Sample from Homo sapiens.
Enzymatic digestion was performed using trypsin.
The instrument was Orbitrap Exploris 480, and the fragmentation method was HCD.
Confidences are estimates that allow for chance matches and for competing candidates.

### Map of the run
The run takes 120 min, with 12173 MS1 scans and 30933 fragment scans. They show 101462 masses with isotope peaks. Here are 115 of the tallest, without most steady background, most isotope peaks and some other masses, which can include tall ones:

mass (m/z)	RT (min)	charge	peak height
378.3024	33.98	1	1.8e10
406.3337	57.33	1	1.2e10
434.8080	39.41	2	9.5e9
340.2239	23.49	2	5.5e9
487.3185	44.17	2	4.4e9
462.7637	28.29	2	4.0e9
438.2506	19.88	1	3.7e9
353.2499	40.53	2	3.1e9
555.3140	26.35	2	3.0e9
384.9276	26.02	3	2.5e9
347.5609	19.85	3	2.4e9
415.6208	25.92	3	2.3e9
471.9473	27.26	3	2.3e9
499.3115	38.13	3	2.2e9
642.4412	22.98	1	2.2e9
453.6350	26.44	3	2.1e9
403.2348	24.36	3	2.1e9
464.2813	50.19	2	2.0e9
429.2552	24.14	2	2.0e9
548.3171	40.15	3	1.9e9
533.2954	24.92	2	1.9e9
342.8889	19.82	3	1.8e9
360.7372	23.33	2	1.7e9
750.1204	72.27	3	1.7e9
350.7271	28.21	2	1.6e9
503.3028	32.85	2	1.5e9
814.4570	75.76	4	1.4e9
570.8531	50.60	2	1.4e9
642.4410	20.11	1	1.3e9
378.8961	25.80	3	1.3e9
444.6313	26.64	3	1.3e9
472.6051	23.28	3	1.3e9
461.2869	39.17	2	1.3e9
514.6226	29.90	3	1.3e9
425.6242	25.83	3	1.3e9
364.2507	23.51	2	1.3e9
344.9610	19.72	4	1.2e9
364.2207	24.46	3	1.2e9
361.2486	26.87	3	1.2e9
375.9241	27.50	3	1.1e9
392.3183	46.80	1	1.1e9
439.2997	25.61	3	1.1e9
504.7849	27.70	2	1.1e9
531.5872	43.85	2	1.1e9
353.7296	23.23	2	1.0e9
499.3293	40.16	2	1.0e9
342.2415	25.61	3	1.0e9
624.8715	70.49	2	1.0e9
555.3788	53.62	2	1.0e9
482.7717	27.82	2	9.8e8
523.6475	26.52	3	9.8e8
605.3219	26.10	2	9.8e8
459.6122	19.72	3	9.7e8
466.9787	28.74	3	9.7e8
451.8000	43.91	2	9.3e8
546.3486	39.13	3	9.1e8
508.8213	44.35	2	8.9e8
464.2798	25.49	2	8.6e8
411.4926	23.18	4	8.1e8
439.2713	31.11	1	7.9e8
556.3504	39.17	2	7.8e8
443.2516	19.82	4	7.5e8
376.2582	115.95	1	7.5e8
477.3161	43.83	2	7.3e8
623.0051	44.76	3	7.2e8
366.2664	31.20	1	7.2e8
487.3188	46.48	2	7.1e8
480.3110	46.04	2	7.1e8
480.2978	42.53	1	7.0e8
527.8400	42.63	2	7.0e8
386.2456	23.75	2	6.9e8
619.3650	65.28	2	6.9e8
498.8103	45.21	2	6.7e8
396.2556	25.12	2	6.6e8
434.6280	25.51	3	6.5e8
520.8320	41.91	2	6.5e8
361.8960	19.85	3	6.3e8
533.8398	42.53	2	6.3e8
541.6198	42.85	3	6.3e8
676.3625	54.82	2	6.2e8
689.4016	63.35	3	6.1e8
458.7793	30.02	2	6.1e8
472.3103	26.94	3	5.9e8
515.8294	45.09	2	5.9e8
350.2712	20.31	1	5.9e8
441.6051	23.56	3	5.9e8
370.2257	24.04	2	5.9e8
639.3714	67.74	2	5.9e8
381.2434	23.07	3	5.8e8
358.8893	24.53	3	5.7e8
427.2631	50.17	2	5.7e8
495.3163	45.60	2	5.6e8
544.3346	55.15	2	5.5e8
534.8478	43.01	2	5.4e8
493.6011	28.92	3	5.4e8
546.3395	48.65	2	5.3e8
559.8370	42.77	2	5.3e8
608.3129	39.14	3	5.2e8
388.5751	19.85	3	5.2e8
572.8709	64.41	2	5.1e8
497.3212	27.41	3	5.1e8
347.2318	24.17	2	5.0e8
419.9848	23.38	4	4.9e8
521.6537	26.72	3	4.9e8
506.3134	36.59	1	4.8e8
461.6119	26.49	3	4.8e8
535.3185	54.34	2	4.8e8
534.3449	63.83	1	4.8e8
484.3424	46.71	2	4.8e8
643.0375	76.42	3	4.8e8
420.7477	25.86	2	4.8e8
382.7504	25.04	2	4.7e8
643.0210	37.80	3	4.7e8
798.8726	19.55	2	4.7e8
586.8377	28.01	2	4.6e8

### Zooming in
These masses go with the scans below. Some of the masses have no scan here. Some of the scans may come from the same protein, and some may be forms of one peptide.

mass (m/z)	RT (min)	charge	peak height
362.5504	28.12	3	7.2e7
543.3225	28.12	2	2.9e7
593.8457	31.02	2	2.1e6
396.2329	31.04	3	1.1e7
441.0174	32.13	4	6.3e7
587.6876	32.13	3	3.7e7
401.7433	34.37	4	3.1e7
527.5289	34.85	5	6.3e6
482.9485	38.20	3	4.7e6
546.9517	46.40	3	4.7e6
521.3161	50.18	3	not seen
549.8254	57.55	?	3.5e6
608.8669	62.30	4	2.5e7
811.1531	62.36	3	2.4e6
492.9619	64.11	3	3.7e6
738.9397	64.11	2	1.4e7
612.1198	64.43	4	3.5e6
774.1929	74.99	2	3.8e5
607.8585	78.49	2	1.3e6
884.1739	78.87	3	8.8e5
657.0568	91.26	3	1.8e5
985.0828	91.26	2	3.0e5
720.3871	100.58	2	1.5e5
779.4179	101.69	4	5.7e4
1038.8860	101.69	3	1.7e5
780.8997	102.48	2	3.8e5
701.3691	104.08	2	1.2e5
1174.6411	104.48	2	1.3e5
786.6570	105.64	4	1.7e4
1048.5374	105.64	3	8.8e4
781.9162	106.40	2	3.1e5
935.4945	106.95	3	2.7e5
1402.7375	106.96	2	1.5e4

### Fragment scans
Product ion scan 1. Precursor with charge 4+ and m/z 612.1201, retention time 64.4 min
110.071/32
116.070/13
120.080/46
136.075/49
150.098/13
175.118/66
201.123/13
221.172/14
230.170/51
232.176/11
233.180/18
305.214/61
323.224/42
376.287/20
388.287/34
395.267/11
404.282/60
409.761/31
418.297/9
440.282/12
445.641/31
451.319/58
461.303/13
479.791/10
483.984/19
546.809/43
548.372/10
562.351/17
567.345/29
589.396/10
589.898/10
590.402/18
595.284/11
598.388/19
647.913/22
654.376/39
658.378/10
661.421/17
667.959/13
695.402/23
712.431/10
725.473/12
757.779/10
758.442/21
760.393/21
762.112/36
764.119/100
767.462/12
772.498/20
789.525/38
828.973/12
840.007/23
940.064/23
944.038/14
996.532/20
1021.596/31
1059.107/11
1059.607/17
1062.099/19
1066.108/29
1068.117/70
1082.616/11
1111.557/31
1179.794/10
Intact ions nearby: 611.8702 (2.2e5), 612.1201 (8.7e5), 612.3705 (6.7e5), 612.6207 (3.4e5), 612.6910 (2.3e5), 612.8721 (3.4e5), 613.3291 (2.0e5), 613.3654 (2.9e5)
Candidate peptides: no peptide assigned

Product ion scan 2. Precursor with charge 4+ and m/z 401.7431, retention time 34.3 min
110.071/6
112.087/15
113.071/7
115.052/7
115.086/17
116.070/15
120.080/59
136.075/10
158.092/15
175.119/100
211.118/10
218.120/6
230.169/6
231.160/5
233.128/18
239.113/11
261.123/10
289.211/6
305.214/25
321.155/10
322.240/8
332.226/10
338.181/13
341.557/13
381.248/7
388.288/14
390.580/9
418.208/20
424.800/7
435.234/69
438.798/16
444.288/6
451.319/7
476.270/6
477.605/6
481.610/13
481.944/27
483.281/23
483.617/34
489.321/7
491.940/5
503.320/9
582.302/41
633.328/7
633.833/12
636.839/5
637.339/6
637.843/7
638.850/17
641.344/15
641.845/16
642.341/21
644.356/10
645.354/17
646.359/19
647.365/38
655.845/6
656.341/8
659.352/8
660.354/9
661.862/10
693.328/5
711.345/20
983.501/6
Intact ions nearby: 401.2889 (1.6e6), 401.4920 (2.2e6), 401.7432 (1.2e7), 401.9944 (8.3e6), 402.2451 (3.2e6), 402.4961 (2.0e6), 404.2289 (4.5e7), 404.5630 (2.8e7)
Candidate peptides:
1. [TMTpro]-RK[TMTpro]EFPYR - confident, 99%
Source protein: Complement C5 (C5, P01031)
Matched peaks:
m/z 112.087: immonium R-NH3
m/z 120.080: immonium F
m/z 136.075: immonium Y
m/z 158.092: y1-NH3
m/z 175.119: y1
m/z 218.120: y3++
m/z 231.160: b1++
m/z 233.128: int. PY-CO
m/z 261.123: int. PY
m/z 305.214: intact tag
m/z 321.155: y2-NH3
m/z 338.181: y2
m/z 341.557: b3+++
m/z 390.580: b4+++
m/z 418.208: y3-NH3
m/z 435.234: y3
m/z 438.798: b2-NH3++
m/z 503.320: b3-NH3++
m/z 582.302: y4
m/z 693.328: y5-H2O
m/z 711.345: y5

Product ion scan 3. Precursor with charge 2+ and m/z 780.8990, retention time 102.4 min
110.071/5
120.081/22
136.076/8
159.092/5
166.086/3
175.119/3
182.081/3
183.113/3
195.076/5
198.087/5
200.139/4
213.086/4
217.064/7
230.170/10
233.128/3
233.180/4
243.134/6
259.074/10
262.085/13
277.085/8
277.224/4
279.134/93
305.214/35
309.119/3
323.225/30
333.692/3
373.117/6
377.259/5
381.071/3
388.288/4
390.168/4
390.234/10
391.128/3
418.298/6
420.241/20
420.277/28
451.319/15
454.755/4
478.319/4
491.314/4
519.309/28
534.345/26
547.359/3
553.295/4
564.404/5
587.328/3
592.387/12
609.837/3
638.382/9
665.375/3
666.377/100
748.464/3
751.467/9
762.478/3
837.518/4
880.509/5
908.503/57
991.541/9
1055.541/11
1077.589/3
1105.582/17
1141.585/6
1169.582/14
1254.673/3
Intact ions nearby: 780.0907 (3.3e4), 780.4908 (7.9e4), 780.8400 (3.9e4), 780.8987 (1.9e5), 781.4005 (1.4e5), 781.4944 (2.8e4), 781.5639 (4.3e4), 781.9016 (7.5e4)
Candidate peptides:
1. [TMTpro]-DVFLEM[Oxidation]NIPY - confident, 99%
Source protein: Complement C5 (C5, P01031)
Matched peaks:
m/z 120.081: immonium F
m/z 136.076: immonium Y
m/z 182.081: y1
m/z 243.134: int. LE
m/z 259.074: int. EM[Oxidation]-H2O
m/z 262.085: int. M[Oxidation]N
m/z 277.085: int. EM[Oxidation]
m/z 279.134: y2
m/z 305.214: intact tag
m/z 373.117: int. EM[Oxidation]N-H2O
m/z 390.168: int. LEM[Oxidation]
m/z 391.128: int. EM[Oxidation]N
m/z 420.241: b1
m/z 491.314: a2
m/z 519.309: b2
m/z 638.382: a3
m/z 666.377: b3
m/z 880.509: a5
m/z 908.503: b5
m/z 991.541: b6-CH4SO
m/z 1055.541: b6
m/z 1105.582: b7-CH4SO
m/z 1141.585: a7
m/z 1169.582: b7

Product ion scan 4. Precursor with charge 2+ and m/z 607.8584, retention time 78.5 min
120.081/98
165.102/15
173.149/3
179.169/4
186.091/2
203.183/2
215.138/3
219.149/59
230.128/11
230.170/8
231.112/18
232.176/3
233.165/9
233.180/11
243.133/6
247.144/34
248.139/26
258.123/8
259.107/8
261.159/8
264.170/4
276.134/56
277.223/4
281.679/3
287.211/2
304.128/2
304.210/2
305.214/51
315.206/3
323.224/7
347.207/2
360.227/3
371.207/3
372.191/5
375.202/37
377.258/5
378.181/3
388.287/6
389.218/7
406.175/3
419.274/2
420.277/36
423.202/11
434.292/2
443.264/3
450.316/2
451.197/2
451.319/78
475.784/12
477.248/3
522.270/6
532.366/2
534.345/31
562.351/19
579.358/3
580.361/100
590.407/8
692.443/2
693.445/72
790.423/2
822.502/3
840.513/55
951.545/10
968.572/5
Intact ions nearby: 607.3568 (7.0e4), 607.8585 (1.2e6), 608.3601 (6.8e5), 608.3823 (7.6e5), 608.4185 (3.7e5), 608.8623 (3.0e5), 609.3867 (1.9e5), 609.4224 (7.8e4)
Candidate peptides:
1. VFQFLEK[TMTpro] - confident, 98%
Source protein: Complement C5 (C5, P01031) (or a close relative)
Matched peaks:
m/z 120.081: immonium F
m/z 215.138: int. LE-CO
m/z 219.149: a2
m/z 233.165: int. FL-CO
m/z 243.133: int. LE
m/z 247.144: b2
m/z 248.139: int. FQ-CO
m/z 261.159: int. FL
m/z 276.134: int. FQ
m/z 305.214: intact tag
m/z 347.207: a3
m/z 375.202: b3
m/z 389.218: int. QFL
m/z 423.202: int. FQF
m/z 434.292: y1-NH3
m/z 451.319: y1
m/z 475.784: y5-H2O++
m/z 522.270: b4
m/z 562.351: y2-H2O
m/z 580.361: y2
m/z 693.445: y3
m/z 822.502: y4-H2O
m/z 840.513: y4
m/z 951.545: y5-NH3
m/z 968.572: y5

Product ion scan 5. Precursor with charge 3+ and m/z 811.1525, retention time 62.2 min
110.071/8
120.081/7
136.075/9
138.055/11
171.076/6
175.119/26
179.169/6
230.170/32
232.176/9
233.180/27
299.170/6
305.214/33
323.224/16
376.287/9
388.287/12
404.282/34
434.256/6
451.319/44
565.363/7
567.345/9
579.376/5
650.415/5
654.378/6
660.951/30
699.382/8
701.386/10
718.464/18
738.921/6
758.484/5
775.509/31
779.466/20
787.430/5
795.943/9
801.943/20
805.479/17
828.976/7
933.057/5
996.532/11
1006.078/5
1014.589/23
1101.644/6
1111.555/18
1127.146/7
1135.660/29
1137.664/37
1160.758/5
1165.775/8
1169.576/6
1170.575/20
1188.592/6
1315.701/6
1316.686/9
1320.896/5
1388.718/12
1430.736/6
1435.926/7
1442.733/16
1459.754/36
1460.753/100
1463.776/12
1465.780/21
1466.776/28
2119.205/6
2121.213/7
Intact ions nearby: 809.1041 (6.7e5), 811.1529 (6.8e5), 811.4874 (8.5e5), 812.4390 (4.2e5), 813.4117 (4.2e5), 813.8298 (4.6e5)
Candidate peptides:
1. [TMTpro]-VYSLNDDLK[TMTpro]PAK[TMTpro]R - confident, 99%
Source protein: Complement C5 (C5, P01031)
Matched peaks:
m/z 136.075: immonium Y
m/z 175.119: y1
m/z 305.214: intact tag
m/z 376.287: a1
m/z 404.282: b1
m/z 567.345: b2
m/z 654.378: b3
m/z 660.951: y6++
m/z 718.464: y7++
m/z 758.484: y4-NH3
m/z 775.509: y4
m/z 805.479: p-NH3+++
m/z 828.976: b9++
m/z 933.057: y11++
m/z 996.532: b6
m/z 1006.078: y12-NH3++
m/z 1014.589: y12++
m/z 1111.555: b7
m/z 1320.896: y6
m/z 1435.926: y7

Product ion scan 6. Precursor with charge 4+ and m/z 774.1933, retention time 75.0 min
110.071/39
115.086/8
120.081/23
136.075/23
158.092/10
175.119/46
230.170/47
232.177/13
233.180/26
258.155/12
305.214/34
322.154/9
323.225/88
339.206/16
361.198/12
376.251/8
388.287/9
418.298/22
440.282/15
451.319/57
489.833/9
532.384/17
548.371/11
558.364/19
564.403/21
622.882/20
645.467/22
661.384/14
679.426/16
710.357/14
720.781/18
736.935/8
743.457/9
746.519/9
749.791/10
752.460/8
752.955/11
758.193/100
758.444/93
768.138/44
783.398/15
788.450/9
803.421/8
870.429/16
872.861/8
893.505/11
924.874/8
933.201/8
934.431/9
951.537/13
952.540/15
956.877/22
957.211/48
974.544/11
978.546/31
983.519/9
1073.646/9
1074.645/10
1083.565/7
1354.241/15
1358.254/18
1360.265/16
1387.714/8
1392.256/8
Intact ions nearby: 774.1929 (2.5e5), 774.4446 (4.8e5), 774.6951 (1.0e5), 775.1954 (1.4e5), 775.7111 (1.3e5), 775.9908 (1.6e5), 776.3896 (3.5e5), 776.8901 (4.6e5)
Candidate peptides:
1. [TMTpro]-QK[TMTpro]LHELQEK[TMTpro]LSPLGEEM[Oxidation]R - leaning, 80%
2. something else - doubtful, 20%
Source protein: Apolipoprotein A-I (APOA1, P02647), if the peptide is right
Matched peaks:
m/z 110.071: immonium H
m/z 158.092: y1-NH3
m/z 175.119: y1
m/z 258.155: y2-CH4SO
m/z 305.214: intact tag
m/z 322.154: y2
m/z 489.833: b3++
m/z 558.364: b4++
m/z 622.882: b5++
m/z 679.426: b6++
m/z 720.781: b10+++
m/z 743.457: b7++
m/z 749.791: b11+++
m/z 758.193: p-CH4SO++++
m/z 758.444: p-CH4SO++++ M+1
m/z 783.398: y7-CH4SO
m/z 870.429: y8-CH4SO
m/z 924.874: b16+++
m/z 934.431: y8
m/z 983.519: y9-CH4SO

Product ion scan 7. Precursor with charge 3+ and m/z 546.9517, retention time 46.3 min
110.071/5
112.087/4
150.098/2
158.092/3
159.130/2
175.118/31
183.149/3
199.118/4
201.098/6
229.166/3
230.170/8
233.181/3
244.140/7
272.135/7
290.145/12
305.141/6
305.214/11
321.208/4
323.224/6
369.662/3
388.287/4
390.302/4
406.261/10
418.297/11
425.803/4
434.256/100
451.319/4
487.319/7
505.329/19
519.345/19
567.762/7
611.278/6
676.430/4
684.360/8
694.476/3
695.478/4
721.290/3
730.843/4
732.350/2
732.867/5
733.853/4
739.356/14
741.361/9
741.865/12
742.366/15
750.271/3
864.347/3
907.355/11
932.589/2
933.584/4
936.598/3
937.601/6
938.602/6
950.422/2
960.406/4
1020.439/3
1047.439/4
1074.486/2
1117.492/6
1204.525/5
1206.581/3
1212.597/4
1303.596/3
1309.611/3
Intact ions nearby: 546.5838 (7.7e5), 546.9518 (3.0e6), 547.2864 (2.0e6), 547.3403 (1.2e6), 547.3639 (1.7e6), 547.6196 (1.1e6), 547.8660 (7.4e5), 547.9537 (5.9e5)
Candidate peptides:
1. [TMTpro]-LSPLGEEM[Dioxidation]RDR - fairly confident, 85%
2. something else - doubtful, 15%
Source protein: Apolipoprotein A-I (APOA1, P02647)
Matched peaks:
m/z 112.087: immonium R-NH3
m/z 158.092: y1-NH3
m/z 175.118: y1
m/z 272.135: y2-H2O
m/z 290.145: y2
m/z 305.141: y4++
m/z 305.214: intact tag
m/z 369.662: y5++
m/z 390.302: a1
m/z 418.297: b1
m/z 487.319: b2-H2O
m/z 505.329: b2
m/z 567.762: y9++
m/z 611.278: y10++
m/z 721.290: y5-NH3
m/z 732.867: b10++
m/z 907.355: y7-NH3
m/z 1020.439: y8-NH3
m/z 1117.492: y9-NH3
m/z 1204.525: y10-NH3

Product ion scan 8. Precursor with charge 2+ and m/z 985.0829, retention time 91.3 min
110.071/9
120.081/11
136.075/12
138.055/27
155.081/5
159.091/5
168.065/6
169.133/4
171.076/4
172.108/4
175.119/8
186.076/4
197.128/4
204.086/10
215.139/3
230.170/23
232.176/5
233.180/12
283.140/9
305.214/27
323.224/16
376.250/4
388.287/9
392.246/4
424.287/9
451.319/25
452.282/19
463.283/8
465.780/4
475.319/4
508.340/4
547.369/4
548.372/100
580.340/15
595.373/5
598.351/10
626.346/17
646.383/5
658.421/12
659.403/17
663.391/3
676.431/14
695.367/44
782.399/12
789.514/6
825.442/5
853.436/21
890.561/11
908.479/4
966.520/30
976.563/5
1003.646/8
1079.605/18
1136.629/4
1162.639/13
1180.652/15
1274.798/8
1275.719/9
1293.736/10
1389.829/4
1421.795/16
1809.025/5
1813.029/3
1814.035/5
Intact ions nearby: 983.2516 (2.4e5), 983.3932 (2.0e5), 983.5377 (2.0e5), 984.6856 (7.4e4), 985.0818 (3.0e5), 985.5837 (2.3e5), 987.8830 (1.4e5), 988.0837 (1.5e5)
Candidate peptides:
1. [TMTpro]-FQN[Deamidated]SAILTIQPK[TMTpro] - confident, 99%
Source protein: Complement C5 (C5, P01031)
Matched peaks:
m/z 120.081: immonium F
m/z 197.128: int. LT-H2O
m/z 215.139: int. LT
m/z 305.214: intact tag
m/z 424.287: a1
m/z 451.319: y1
m/z 452.282: b1
m/z 548.372: y2
m/z 580.340: b2
m/z 658.421: y3-H2O
m/z 659.403: y3-NH3
m/z 676.431: y3
m/z 695.367: b3
m/z 782.399: b4
m/z 789.514: y4
m/z 825.442: a5
m/z 853.436: b5
m/z 890.561: y5
m/z 966.520: b6
m/z 976.563: p-NH3++
m/z 1003.646: y6
m/z 1079.605: b7
m/z 1162.639: b8-H2O
m/z 1180.652: b8
m/z 1274.798: y9
m/z 1275.719: b9-H2O
m/z 1293.736: b9
m/z 1389.829: y10
m/z 1421.795: b10

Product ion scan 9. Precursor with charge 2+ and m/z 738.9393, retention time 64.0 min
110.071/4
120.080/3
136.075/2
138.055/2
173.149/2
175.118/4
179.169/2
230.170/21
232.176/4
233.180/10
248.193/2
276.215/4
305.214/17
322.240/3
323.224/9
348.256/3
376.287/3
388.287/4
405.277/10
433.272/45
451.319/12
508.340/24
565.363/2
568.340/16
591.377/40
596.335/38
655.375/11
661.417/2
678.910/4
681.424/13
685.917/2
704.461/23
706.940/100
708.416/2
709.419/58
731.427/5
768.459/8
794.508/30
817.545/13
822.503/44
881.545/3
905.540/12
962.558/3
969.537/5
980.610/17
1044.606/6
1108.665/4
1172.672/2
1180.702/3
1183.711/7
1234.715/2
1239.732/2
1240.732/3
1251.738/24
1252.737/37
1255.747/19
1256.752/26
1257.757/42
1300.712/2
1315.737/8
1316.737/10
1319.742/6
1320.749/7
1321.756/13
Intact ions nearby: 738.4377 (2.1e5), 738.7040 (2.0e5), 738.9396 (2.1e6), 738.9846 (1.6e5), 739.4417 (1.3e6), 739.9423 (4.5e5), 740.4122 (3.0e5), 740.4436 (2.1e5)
Candidate peptides:
1. [TMTpro]-QYLIM[Oxidation]GK[TMTpro] - confident, 99%
Source protein: Complement C5 (C5, P01031)
Matched peaks:
m/z 136.075: immonium Y
m/z 305.214: intact tag
m/z 405.277: a1
m/z 433.272: b1
m/z 451.319: y1
m/z 508.340: y2
m/z 568.340: a2
m/z 591.377: y3-CH4SO
m/z 596.335: b2
m/z 655.375: y3
m/z 681.424: a3
m/z 704.461: y4-CH4SO
m/z 706.940: p-CH4SO++
m/z 709.419: b3
m/z 768.459: y4
m/z 794.508: a4
m/z 817.545: y5-CH4SO
m/z 822.503: b4
m/z 881.545: y5
m/z 905.540: b5-CH4SO
m/z 962.558: b6-CH4SO
m/z 969.537: b5
m/z 980.610: y6-CH4SO
m/z 1044.606: y6

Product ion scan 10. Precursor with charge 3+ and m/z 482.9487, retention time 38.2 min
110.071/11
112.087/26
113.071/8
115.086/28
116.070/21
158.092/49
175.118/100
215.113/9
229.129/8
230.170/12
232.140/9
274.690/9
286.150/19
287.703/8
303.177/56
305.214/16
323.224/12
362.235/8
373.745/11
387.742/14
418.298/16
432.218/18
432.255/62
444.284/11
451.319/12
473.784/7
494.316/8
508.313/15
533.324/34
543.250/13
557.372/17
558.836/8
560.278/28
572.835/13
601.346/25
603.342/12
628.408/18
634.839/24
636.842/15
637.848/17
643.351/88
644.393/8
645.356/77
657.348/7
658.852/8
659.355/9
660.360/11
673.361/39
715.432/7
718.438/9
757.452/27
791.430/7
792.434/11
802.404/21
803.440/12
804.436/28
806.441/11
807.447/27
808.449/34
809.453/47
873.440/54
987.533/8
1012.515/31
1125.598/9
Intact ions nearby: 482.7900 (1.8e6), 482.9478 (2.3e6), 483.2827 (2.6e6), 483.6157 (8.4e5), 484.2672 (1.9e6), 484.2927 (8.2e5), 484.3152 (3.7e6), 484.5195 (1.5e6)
Candidate peptides:
1. [TMTpro]-LRAELQEGAR - confident, 99%
Source protein: Apolipoprotein A-I (APOA1, P02647)
Matched peaks:
m/z 112.087: immonium R-NH3
m/z 158.092: y1-NH3
m/z 175.118: y1
m/z 229.129: y2-NH3
m/z 286.150: y3-NH3
m/z 287.703: b2++
m/z 303.177: y3
m/z 305.214: intact tag
m/z 323.224: b3++
m/z 387.742: b4++
m/z 418.298: b1
m/z 432.218: y4
m/z 444.284: b5++
m/z 508.313: b6++
m/z 543.250: y5-NH3
m/z 557.372: b2-NH3
m/z 560.278: y5
m/z 572.835: b7++
m/z 601.346: b8++
m/z 628.408: b3-NH3
m/z 673.361: y6
m/z 757.452: b4-NH3
m/z 802.404: y7
m/z 873.440: y8
m/z 1012.515: y9-NH3

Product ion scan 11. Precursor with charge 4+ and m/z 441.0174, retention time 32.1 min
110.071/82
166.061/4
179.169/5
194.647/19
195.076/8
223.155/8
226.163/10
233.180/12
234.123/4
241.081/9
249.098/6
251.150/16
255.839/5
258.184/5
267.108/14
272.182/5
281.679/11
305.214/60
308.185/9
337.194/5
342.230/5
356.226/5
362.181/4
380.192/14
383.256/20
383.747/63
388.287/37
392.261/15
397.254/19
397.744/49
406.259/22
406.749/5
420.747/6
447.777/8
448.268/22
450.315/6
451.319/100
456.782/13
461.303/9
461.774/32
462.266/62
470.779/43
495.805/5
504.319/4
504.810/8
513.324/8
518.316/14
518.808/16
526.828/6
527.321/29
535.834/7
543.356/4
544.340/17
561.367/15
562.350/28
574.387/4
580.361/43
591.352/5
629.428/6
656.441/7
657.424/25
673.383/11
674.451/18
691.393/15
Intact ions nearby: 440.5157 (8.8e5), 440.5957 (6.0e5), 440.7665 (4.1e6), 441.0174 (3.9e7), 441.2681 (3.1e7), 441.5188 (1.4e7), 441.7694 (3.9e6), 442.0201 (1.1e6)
Candidate peptides:
1. QK[TMTpro]LHELQEK[TMTpro] - confident, 99%
Source protein: Apolipoprotein A-I (APOA1, P02647)
Matched peaks:
m/z 110.071: immonium H
m/z 223.155: int. LH-CO
m/z 226.163: y1++
m/z 249.098: int. HE-H2O
m/z 251.150: int. LH
m/z 267.108: int. HE
m/z 272.182: b2-H2O++
m/z 281.679: y2-H2O++
m/z 305.214: intact tag
m/z 362.181: int. LHE-H2O
m/z 380.192: int. LHE
m/z 397.254: b4-H2O++
m/z 397.744: b4-NH3++
m/z 406.259: b4++
m/z 451.319: y1
m/z 461.774: b5-H2O++
m/z 462.266: b5-NH3++
m/z 470.779: b5++
m/z 518.316: b6-H2O++
m/z 518.808: b6-NH3++
m/z 527.321: b6++
m/z 543.356: b2-H2O
m/z 544.340: b2-NH3
m/z 561.367: b2
m/z 562.350: y2-H2O
m/z 580.361: y2
m/z 591.352: b7++
m/z 656.441: b3-H2O
m/z 657.424: b3-NH3
m/z 674.451: b3
m/z 691.393: y3-NH3

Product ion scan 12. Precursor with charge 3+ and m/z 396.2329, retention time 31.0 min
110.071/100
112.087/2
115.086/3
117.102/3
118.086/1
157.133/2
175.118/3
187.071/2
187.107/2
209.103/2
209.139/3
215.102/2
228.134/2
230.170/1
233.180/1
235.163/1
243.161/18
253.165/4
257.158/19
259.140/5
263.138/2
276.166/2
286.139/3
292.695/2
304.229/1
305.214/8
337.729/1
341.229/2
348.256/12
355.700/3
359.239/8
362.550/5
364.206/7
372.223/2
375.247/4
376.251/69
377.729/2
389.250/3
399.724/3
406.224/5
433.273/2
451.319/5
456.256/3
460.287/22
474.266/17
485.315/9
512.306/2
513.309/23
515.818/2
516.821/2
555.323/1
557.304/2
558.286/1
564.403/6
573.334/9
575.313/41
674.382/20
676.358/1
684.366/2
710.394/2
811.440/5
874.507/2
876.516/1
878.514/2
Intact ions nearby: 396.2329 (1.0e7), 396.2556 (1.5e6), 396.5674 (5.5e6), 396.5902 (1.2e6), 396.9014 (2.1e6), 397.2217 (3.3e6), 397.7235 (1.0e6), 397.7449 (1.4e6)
Candidate peptides:
1. [TMTpro]-AHVDALRT - confident, 99%
Source protein: Apolipoprotein A-I (APOA1, P02647)
Matched peaks:
m/z 110.071: immonium H
m/z 112.087: immonium R-NH3
m/z 187.071: int. DA
m/z 187.107: int. VD-CO
m/z 215.102: int. VD
m/z 257.158: b2++
m/z 259.140: y2-NH3
m/z 276.166: y2
m/z 286.139: int. VDA
m/z 305.214: intact tag
m/z 341.229: int. ALR
m/z 348.256: a1
m/z 364.206: b4++
m/z 372.223: y3-NH3
m/z 376.251: b1
m/z 389.250: y3
m/z 399.724: b5++
m/z 406.224: y7++
m/z 456.256: int. DALR
m/z 460.287: y4
m/z 485.315: a2
m/z 513.309: b2
m/z 557.304: y5-H2O
m/z 558.286: y5-NH3
m/z 575.313: y5
m/z 674.382: y6
m/z 811.440: y7

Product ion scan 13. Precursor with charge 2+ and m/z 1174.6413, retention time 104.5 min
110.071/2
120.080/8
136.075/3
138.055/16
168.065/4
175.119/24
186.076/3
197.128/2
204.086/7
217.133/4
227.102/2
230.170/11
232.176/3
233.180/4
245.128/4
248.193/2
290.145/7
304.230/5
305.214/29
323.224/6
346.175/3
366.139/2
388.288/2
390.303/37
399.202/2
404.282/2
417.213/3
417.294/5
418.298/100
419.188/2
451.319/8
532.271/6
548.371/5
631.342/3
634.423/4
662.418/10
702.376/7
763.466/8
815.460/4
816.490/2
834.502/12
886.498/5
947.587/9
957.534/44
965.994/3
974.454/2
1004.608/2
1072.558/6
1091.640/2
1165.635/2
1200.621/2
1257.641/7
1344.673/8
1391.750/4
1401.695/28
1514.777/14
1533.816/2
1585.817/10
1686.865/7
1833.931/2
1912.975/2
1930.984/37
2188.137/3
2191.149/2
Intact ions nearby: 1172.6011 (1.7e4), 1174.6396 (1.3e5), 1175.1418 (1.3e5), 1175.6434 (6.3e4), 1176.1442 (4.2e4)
Candidate peptides:
1. [TMTpro]-LPFTALGSGQDAALAVLEDR - confident, 99%
Source protein: Proteasome subunit beta type-10 (PSMB10, P40306)
Matched peaks:
m/z 120.080: immonium F
m/z 175.119: y1
m/z 217.133: int. PF-CO
m/z 245.128: int. PF
m/z 290.145: y2
m/z 305.214: intact tag
m/z 346.175: int. PFT
m/z 390.303: a1
m/z 417.213: int. PFTA
m/z 418.298: b1
m/z 419.188: y3
m/z 532.271: y4
m/z 631.342: y5
m/z 634.423: a3
m/z 662.418: b3
m/z 702.376: y6
m/z 763.466: b4
m/z 815.460: y7
m/z 816.490: b5-H2O
m/z 834.502: b5
m/z 886.498: y8
m/z 947.587: b6
m/z 957.534: y9
m/z 965.994: y19++
m/z 1004.608: b7
m/z 1072.558: y10
m/z 1091.640: b8
m/z 1165.635: p-H2O++
m/z 1200.621: y11
m/z 1257.641: y12
m/z 1344.673: y13
m/z 1391.750: b11
m/z 1401.695: y14
m/z 1514.777: y15
m/z 1533.816: b13
m/z 1585.817: y16
m/z 1686.865: y17
m/z 1833.931: y18
m/z 1912.975: y19-H2O
m/z 1930.984: y19

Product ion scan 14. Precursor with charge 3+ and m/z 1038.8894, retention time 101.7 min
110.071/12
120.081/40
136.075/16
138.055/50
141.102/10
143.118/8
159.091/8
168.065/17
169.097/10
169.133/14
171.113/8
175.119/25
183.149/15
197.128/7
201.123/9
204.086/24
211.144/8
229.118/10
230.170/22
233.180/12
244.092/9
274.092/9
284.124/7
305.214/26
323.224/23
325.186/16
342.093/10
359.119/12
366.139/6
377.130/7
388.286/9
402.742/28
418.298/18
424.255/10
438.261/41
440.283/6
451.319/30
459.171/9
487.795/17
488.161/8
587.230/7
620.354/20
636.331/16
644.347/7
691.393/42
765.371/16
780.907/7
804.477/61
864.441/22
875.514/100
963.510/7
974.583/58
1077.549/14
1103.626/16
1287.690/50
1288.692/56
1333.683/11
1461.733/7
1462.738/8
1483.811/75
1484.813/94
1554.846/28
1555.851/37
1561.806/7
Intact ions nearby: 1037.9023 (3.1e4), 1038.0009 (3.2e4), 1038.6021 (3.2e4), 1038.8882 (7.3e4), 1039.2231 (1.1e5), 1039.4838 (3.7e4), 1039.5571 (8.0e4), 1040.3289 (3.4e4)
Candidate peptides:
1. [TMTpro]-LSDALAVEDDQVAPVPLNVVETSSSVR - confident, 99%
Source protein: Kinectin (KTN1, Q86UP2)
Matched peaks:
m/z 141.102: int. AP-CO
m/z 143.118: int. AV-CO
m/z 169.097: int. AP
m/z 169.133: int. PV-CO
m/z 171.113: int. AV
m/z 175.119: y1
m/z 183.149: int. PL-CO
m/z 197.128: int. PV
m/z 201.123: int. VE-CO
m/z 211.144: int. PL
m/z 229.118: int. VE
m/z 244.092: int. DQ
m/z 305.214: intact tag
m/z 325.186: int. PLN
m/z 359.119: int. DDQ
m/z 418.298: b1
m/z 424.255: int. VPLN
m/z 459.171: int. VEDD
m/z 488.161: int. EDDQ
m/z 620.354: b3
m/z 636.331: y6
m/z 644.347: y12++
m/z 691.393: b4
m/z 765.371: y7
m/z 804.477: b5
m/z 864.441: y8
m/z 875.514: b6
m/z 963.510: y9
m/z 974.583: b7
m/z 1077.549: y10
m/z 1103.626: b8
m/z 1287.690: y12
m/z 1288.692: y12 M+1
m/z 1333.683: b10
m/z 1461.733: b11
m/z 1462.738: b11 M+1
m/z 1483.811: y14
m/z 1484.813: y14 M+1
m/z 1554.846: y15
m/z 1555.851: y15 M+1

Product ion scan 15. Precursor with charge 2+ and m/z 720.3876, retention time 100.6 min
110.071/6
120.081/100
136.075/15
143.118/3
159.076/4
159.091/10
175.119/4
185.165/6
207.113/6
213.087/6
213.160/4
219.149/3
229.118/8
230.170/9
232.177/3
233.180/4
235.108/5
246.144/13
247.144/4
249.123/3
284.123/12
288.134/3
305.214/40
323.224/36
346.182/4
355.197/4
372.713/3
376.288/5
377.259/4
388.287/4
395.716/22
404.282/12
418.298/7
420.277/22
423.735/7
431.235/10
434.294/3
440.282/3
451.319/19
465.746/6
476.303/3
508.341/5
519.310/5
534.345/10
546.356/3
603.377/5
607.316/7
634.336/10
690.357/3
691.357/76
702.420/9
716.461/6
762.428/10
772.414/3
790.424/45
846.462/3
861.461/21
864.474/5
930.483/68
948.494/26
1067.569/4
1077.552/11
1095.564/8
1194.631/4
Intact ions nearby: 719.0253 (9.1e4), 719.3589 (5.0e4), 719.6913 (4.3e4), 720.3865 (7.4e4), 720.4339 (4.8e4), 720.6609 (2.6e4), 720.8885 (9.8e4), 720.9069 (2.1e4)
Candidate peptides:
1. [TMTpro]-VDDGVASFVLN - confident, 99%
Source protein: Complement C5 (C5, P01031)
Matched peaks:
m/z 120.081: immonium F
m/z 159.076: int. AS
m/z 185.165: int. VL-CO
m/z 207.113: int. SF-CO
m/z 213.160: int. VL
m/z 219.149: int. FV-CO
m/z 229.118: y2-NH3
m/z 235.108: int. SF
m/z 246.144: y2
m/z 247.144: int. FV
m/z 305.214: intact tag
m/z 376.288: a1
m/z 404.282: b1
m/z 519.310: b2
m/z 634.336: b3
m/z 691.357: b4
m/z 762.428: a5
m/z 772.414: b5-H2O
m/z 790.424: b5
m/z 861.461: b6
m/z 930.483: b7-H2O
m/z 948.494: b7
m/z 1067.569: a8
m/z 1077.552: b8-H2O
m/z 1095.564: b8
m/z 1194.631: b9

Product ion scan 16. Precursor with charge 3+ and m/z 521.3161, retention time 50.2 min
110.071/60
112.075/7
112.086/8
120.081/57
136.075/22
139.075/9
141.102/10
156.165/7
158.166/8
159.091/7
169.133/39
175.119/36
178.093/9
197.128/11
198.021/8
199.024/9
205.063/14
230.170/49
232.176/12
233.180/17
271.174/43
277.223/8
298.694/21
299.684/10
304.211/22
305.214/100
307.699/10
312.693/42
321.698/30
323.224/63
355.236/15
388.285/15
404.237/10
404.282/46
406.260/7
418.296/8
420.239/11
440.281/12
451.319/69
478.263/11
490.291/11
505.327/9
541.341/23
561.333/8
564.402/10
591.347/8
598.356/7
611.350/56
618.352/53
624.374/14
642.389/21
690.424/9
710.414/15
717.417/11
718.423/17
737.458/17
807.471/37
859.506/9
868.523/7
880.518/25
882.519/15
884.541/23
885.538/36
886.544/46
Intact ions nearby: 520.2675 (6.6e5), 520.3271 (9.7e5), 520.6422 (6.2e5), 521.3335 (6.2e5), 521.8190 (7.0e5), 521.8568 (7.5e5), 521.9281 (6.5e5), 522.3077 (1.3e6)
Candidate peptides:
1. [TMTpro]-VHTIPVC[Carbamidomethyl]K[TMTpro] - confident, 99%
Source protein: cGMP-specific 3',5'-cyclic phosphodiesterase (PDE5A, O76074)
Matched peaks:
m/z 110.071: immonium H
m/z 271.174: b2++
m/z 305.214: intact tag
m/z 312.693: b3-H2O++
m/z 321.698: b3++
m/z 404.237: y4++
m/z 404.282: b1
m/z 451.319: y1
m/z 541.341: b2
m/z 611.350: y2
m/z 624.374: b3-H2O
m/z 642.389: b3
m/z 710.414: y3
m/z 737.458: b4-H2O
m/z 807.471: y4

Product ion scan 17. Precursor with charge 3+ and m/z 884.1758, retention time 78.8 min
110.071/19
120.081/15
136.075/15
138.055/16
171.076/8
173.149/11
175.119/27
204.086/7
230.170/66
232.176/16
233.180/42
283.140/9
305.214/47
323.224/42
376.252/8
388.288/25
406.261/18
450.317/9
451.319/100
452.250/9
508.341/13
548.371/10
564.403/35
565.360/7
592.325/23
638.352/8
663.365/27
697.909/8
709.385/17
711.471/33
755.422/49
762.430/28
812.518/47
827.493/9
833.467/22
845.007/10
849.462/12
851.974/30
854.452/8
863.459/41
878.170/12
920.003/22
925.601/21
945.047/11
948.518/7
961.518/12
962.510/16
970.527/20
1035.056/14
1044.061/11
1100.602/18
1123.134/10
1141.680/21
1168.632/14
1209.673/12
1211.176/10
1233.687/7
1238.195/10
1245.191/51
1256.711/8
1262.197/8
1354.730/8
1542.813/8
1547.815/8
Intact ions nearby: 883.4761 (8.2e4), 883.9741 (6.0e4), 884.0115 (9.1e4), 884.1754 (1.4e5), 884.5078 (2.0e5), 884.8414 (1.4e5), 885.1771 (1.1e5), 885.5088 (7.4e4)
Candidate peptides:
1. [TMTpro]-TGEAVAEK[TMTpro]DSEITFIK[TMTpro] - confident, 99%
Source protein: Complement C5 (C5, P01031)
Matched peaks:
m/z 120.081: immonium F
m/z 305.214: intact tag
m/z 406.261: b1
m/z 451.319: y1
m/z 564.403: y2
m/z 592.325: b3
m/z 663.365: b4
m/z 697.909: b8++
m/z 711.471: y3
m/z 755.422: b9++
m/z 762.430: b5
m/z 812.518: y4
m/z 833.467: b6
m/z 845.007: y9++
m/z 854.452: b11-H2O++
m/z 863.459: b11++
m/z 878.170: p-H2O+++
m/z 920.003: b12++
m/z 925.601: y5
m/z 945.047: y11++
m/z 961.518: b13-H2O++
m/z 962.510: b7
m/z 970.527: b13++
m/z 1035.056: b14-H2O++
m/z 1044.061: b14++
m/z 1100.602: b15++
m/z 1123.134: y15++
m/z 1141.680: y7
m/z 1256.711: y8

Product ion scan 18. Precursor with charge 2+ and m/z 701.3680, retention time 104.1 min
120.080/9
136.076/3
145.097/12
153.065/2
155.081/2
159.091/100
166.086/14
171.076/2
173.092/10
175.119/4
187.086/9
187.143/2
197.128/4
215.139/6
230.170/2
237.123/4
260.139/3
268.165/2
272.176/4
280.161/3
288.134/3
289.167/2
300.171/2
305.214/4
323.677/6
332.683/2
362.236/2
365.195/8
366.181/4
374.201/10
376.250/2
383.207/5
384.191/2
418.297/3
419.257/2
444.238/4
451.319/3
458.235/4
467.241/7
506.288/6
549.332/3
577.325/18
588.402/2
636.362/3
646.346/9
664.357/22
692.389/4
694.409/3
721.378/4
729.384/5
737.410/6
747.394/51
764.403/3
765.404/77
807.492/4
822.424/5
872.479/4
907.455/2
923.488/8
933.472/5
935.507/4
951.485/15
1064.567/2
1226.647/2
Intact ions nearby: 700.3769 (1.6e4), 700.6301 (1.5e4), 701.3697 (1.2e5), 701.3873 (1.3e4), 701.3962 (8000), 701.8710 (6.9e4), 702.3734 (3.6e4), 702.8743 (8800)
Candidate peptides:
1. [TMTpro]-GGSASTWLTAF - confident, 99%
Source protein: Complement C5 (C5, P01031)
Matched peaks:
m/z 120.080: immonium F
m/z 145.097: int. TA-CO
m/z 155.081: int. TA-H2O
m/z 159.091: immonium W
m/z 166.086: y1
m/z 173.092: int. TA
m/z 187.143: int. LT-CO
m/z 197.128: int. LT-H2O
m/z 215.139: int. LT
m/z 237.123: y2
m/z 260.139: int. TW-CO
m/z 272.176: int. WL-CO
m/z 288.134: int. TW
m/z 300.171: int. WL
m/z 305.214: intact tag
m/z 362.236: b1
m/z 419.257: b2
m/z 506.288: b3
m/z 549.332: a4
m/z 577.325: b4
m/z 636.362: a5
m/z 646.346: b5-H2O
m/z 664.357: b5
m/z 737.410: a6
m/z 747.394: b6-H2O
m/z 765.404: b6
m/z 923.488: a7
m/z 933.472: b7-H2O
m/z 951.485: b7
m/z 1064.567: b8

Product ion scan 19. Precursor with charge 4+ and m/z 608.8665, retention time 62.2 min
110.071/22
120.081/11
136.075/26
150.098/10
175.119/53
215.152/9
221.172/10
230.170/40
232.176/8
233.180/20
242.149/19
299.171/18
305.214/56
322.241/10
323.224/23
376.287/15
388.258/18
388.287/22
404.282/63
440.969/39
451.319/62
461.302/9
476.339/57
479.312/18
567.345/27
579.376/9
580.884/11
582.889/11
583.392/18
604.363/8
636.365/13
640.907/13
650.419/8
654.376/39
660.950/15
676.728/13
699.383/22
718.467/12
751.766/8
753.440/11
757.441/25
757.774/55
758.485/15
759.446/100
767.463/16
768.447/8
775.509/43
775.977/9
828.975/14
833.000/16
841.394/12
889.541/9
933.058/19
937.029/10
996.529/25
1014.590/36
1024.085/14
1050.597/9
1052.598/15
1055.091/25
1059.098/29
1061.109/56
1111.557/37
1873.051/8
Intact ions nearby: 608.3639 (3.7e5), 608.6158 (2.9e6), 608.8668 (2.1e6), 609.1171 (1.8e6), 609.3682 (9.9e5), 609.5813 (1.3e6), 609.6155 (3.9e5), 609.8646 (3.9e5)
Candidate peptides:
1. [TMTpro]-VYSLNDDLK[TMTpro]PAK[TMTpro]R picked at isotope +1 - confident, 99%
Source protein: Complement C5 (C5, P01031)
Matched peaks:
m/z 136.075: immonium Y
m/z 175.119: y1
m/z 305.214: intact tag
m/z 376.287: a1
m/z 388.258: y4++
m/z 404.282: b1
m/z 440.969: y6+++
m/z 479.312: y7+++
m/z 567.345: b2
m/z 604.363: p-NH3++++
m/z 636.365: b3-H2O
m/z 654.376: b3
m/z 660.950: y6++
m/z 676.728: y12+++
m/z 718.467: y7++
m/z 758.485: y4-NH3
m/z 767.463: b4
m/z 775.509: y4
m/z 775.977: y8++
m/z 828.975: b9++
m/z 833.000: y9++
m/z 889.541: y10++
m/z 933.058: y11++
m/z 996.529: b6
m/z 1014.590: y12++
m/z 1111.557: b7

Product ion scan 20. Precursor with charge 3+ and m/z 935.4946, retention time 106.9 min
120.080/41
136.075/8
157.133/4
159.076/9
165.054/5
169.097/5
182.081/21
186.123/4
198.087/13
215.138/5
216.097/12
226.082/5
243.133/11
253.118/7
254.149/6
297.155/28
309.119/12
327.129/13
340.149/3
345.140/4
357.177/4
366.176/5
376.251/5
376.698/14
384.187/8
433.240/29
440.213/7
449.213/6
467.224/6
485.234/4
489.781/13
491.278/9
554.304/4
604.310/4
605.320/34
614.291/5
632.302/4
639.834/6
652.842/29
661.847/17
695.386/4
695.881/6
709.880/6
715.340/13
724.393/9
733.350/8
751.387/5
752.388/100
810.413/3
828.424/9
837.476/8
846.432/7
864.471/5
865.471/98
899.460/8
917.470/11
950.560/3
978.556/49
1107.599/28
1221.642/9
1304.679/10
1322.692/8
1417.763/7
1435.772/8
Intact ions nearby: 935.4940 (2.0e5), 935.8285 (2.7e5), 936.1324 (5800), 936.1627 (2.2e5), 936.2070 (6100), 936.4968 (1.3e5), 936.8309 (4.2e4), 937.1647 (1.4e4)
Candidate peptides:
1. [TMTpro]-ADNFLLENTLPAQSTFTLAISAY - confident, 99%
Source protein: Complement C5 (C5, P01031)
Matched peaks:
m/z 120.080: immonium F
m/z 136.075: immonium Y
m/z 159.076: int. SA
m/z 169.097: int. PA
m/z 182.081: y1
m/z 198.087: int. NT-H2O
m/z 215.138: int. TL
m/z 216.097: int. NT
m/z 243.133: int. LE
m/z 253.118: y2
m/z 297.155: int. PAQ
m/z 327.129: int. ENT-H2O
m/z 340.149: y3
m/z 345.140: int. ENT
m/z 357.177: int. LEN
m/z 376.251: b1
m/z 384.187: int. PAQS
m/z 485.234: int. PAQST
m/z 491.278: b2
m/z 605.320: b3
m/z 632.302: int. PAQSTF
m/z 724.393: a4
m/z 752.388: b4
m/z 810.413: y22+++
m/z 837.476: a5
m/z 865.471: b5
m/z 950.560: a6
m/z 978.556: b6
m/z 1107.599: b7
m/z 1221.642: b8
m/z 1304.679: b9-H2O
m/z 1322.692: b9
m/z 1417.763: b10-H2O
m/z 1435.772: b10

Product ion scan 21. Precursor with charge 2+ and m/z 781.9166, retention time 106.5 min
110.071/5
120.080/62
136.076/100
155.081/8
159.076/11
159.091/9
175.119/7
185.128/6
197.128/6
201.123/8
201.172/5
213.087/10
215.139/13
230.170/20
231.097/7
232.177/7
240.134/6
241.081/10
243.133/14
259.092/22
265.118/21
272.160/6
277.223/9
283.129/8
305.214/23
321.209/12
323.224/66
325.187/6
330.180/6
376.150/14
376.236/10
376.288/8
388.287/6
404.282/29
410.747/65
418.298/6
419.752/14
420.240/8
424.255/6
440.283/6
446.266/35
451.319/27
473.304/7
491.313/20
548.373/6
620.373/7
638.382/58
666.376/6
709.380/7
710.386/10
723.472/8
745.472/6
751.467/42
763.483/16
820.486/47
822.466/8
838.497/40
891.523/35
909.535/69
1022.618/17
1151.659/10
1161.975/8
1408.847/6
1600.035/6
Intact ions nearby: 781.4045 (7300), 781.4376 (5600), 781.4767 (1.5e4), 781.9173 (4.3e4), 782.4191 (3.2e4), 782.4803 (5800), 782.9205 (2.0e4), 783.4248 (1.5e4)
Candidate peptides:
1. [TMTpro]-VSFLSALEEYT - confident, 99%
Source protein: Apolipoprotein A-I (APOA1, P02647)
Matched peaks:
m/z 120.080: immonium F
m/z 136.076: immonium Y
m/z 159.076: int. SA
m/z 185.128: int. AL
m/z 201.123: int. LS
m/z 215.139: int. LE-CO
m/z 231.097: int. EE-CO
m/z 241.081: int. EE-H2O
m/z 243.133: int. LE
m/z 259.092: int. EE
m/z 265.118: y2-H2O
m/z 272.160: int. LSA
m/z 283.129: y2
m/z 305.214: intact tag
m/z 376.288: a1
m/z 404.282: b1
m/z 473.304: b2-H2O
m/z 491.313: b2
m/z 620.373: b3-H2O
m/z 638.382: b3
m/z 723.472: a4
m/z 751.467: b4
m/z 820.486: b5-H2O
m/z 838.497: b5
m/z 891.523: b6-H2O
m/z 909.535: b6
m/z 1022.618: b7
m/z 1151.659: b8

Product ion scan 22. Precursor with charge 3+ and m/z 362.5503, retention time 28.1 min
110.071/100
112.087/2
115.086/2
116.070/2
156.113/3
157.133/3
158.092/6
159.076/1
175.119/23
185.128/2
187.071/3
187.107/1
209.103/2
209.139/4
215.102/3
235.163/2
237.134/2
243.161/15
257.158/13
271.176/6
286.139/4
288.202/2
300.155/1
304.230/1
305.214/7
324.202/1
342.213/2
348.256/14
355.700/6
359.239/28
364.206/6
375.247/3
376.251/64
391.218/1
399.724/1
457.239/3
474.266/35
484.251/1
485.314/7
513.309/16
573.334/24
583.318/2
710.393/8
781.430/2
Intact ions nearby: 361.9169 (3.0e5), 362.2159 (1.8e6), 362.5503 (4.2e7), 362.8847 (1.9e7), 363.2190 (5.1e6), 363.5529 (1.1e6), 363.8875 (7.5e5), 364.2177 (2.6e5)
Against scan 12, this peptide measures about 101.05 Da lighter. Recurring here: scan 12's b1, b2, b2++, b4++ and b5++. Moved by the same mass: that scan's y2 to 175.119 (y1 here), y3 to 288.202 (y2 here), y4 to 359.239 (y3 here), y5 to 474.266 (y4 here), y6 to 573.334 (y5 here).
Candidate peptides:
1. [TMTpro]-AHVDALR - confident, 99%
Source protein: Apolipoprotein A-I (APOA1, P02647)
Matched peaks:
m/z 110.071: immonium H
m/z 112.087: immonium R-NH3
m/z 157.133: int. AL-CO
m/z 158.092: y1-NH3
m/z 159.076: int. DA-CO
m/z 175.119: y1
m/z 185.128: int. AL
m/z 187.071: int. DA
m/z 187.107: int. VD-CO
m/z 209.139: int. HV-CO
m/z 215.102: int. VD
m/z 237.134: int. HV
m/z 257.158: b2++
m/z 271.176: y2-NH3
m/z 286.139: int. VDA
m/z 288.202: y2
m/z 300.155: int. DAL
m/z 305.214: intact tag
m/z 342.213: y3-NH3
m/z 348.256: a1
m/z 355.700: y6++
m/z 359.239: y3
m/z 364.206: b4++
m/z 376.251: b1
m/z 399.724: b5++
m/z 457.239: y4-NH3
m/z 474.266: y4
m/z 485.314: a2
m/z 513.309: b2
m/z 573.334: y5
m/z 710.393: y6

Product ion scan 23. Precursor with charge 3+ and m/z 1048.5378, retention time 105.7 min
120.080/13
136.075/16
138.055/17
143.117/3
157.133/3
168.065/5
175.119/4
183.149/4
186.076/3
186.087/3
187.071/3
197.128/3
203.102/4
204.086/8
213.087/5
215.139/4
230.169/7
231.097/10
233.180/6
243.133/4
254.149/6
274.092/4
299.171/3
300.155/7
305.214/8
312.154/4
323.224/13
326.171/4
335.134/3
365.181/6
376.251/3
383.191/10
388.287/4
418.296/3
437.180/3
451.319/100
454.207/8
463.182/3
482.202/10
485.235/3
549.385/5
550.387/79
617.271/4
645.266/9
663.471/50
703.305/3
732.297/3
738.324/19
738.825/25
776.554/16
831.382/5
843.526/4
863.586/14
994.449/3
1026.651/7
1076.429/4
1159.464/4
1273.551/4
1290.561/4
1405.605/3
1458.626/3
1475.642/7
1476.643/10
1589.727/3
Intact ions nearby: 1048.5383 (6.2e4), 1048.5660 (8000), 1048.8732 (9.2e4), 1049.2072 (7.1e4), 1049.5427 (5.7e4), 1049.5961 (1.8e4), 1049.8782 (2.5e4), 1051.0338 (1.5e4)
Candidate peptides:
1. YGGGFYSTQDTINAIEGLTEYSLLVK[TMTpro] - confident, 99%
Source protein: Complement C5 (C5, P01031)
Matched peaks:
m/z 120.080: immonium F
m/z 136.075: immonium Y
m/z 186.087: int. NA
m/z 187.071: int. EG
m/z 197.128: int. TI-H2O
m/z 203.102: int. TE-CO
m/z 213.087: int. TE-H2O
m/z 215.139: int. TI
m/z 231.097: int. TE
m/z 243.133: int. IE
m/z 299.171: int. INA
m/z 300.155: int. IEG
m/z 305.214: intact tag
m/z 335.134: b4
m/z 451.319: y1
m/z 454.207: a5
m/z 482.202: b5
m/z 550.387: y2
m/z 617.271: a6
m/z 645.266: b6
m/z 663.471: y3
m/z 732.297: b7
m/z 776.554: y4
m/z 863.586: y5
m/z 1026.651: y6
m/z 1076.429: b10
m/z 1159.464: b11-H2O
m/z 1290.561: b12
m/z 1458.626: b14-NH3
m/z 1475.642: b14
m/z 1476.643: b14 M+1

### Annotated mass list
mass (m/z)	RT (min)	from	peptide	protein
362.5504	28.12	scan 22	[TMTpro]-AHVDALR	APOA1
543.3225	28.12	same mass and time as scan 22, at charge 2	[TMTpro]-AHVDALR	APOA1
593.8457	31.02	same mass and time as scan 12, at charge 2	[TMTpro]-AHVDALRT	APOA1
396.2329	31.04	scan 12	[TMTpro]-AHVDALRT	APOA1
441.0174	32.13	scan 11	QK[TMTpro]LHELQEK[TMTpro]	APOA1
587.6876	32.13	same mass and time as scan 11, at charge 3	QK[TMTpro]LHELQEK[TMTpro]	APOA1
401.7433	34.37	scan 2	[TMTpro]-RK[TMTpro]EFPYR	C5
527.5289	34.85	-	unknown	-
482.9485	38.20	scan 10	[TMTpro]-LRAELQEGAR	APOA1
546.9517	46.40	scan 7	[TMTpro]-LSPLGEEM[Dioxidation]RDR	APOA1
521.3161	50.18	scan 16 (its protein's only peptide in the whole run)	[TMTpro]-VHTIPVC[Carbamidomethyl]K[TMTpro]	PDE5A (rests on one peptide)
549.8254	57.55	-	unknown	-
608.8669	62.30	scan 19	[TMTpro]-VYSLNDDLK[TMTpro]PAK[TMTpro]R picked at isotope +1	C5
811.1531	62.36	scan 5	[TMTpro]-VYSLNDDLK[TMTpro]PAK[TMTpro]R	C5
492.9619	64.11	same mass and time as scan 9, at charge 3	[TMTpro]-QYLIM[Oxidation]GK[TMTpro]	C5
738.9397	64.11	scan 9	[TMTpro]-QYLIM[Oxidation]GK[TMTpro]	C5
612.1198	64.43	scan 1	unknown	-
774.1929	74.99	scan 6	[TMTpro]-QK[TMTpro]LHELQEK[TMTpro]LSPLGEEM[Oxidation]R (uncertain)	APOA1, if the peptide is right
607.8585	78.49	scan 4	VFQFLEK[TMTpro]	C5 (or a close relative)
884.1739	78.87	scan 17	[TMTpro]-TGEAVAEK[TMTpro]DSEITFIK[TMTpro]	C5
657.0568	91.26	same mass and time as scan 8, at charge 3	[TMTpro]-FQN[Deamidated]SAILTIQPK[TMTpro]	C5
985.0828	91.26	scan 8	[TMTpro]-FQN[Deamidated]SAILTIQPK[TMTpro]	C5
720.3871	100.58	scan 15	[TMTpro]-VDDGVASFVLN	C5
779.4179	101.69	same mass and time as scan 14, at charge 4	[TMTpro]-LSDALAVEDDQVAPVPLNVVETSSSVR	KTN1
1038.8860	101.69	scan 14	[TMTpro]-LSDALAVEDDQVAPVPLNVVETSSSVR	KTN1
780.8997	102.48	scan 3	[TMTpro]-DVFLEM[Oxidation]NIPY	C5
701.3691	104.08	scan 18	[TMTpro]-GGSASTWLTAF	C5
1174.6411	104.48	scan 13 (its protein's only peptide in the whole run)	[TMTpro]-LPFTALGSGQDAALAVLEDR	PSMB10 (rests on one peptide)
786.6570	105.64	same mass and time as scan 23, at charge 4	YGGGFYSTQDTINAIEGLTEYSLLVK[TMTpro]	C5
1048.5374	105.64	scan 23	YGGGFYSTQDTINAIEGLTEYSLLVK[TMTpro]	C5
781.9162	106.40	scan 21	[TMTpro]-VSFLSALEEYT	APOA1
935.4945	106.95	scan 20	[TMTpro]-ADNFLLENTLPAQSTFTLAISAY	C5
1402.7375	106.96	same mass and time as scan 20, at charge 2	[TMTpro]-ADNFLLENTLPAQSTFTLAISAY	C5

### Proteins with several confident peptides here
- Scans 2, 3, 4, 5, 8, 9, 15, 17, 18, 19, 20 and 23: 11 peptides of Complement C5 (C5, P01031). These scans cover residues 79-90, 145-157, 413-423, 623-629, 822-831, 956-962, 1071-1081, 1171-1193, 1280-1305, 1587-1602 and 1616-1622 of its 1676 residues. 1 of the peptides could also come from a close relative.
- Scans 7, 10, 11, 12, 21 and 22: 6 peptides of Apolipoprotein A-I (APOA1, P02647). These scans cover residues 146-175, 178-185 and 251-261 of its 267 residues. Scan 6 may belong here too.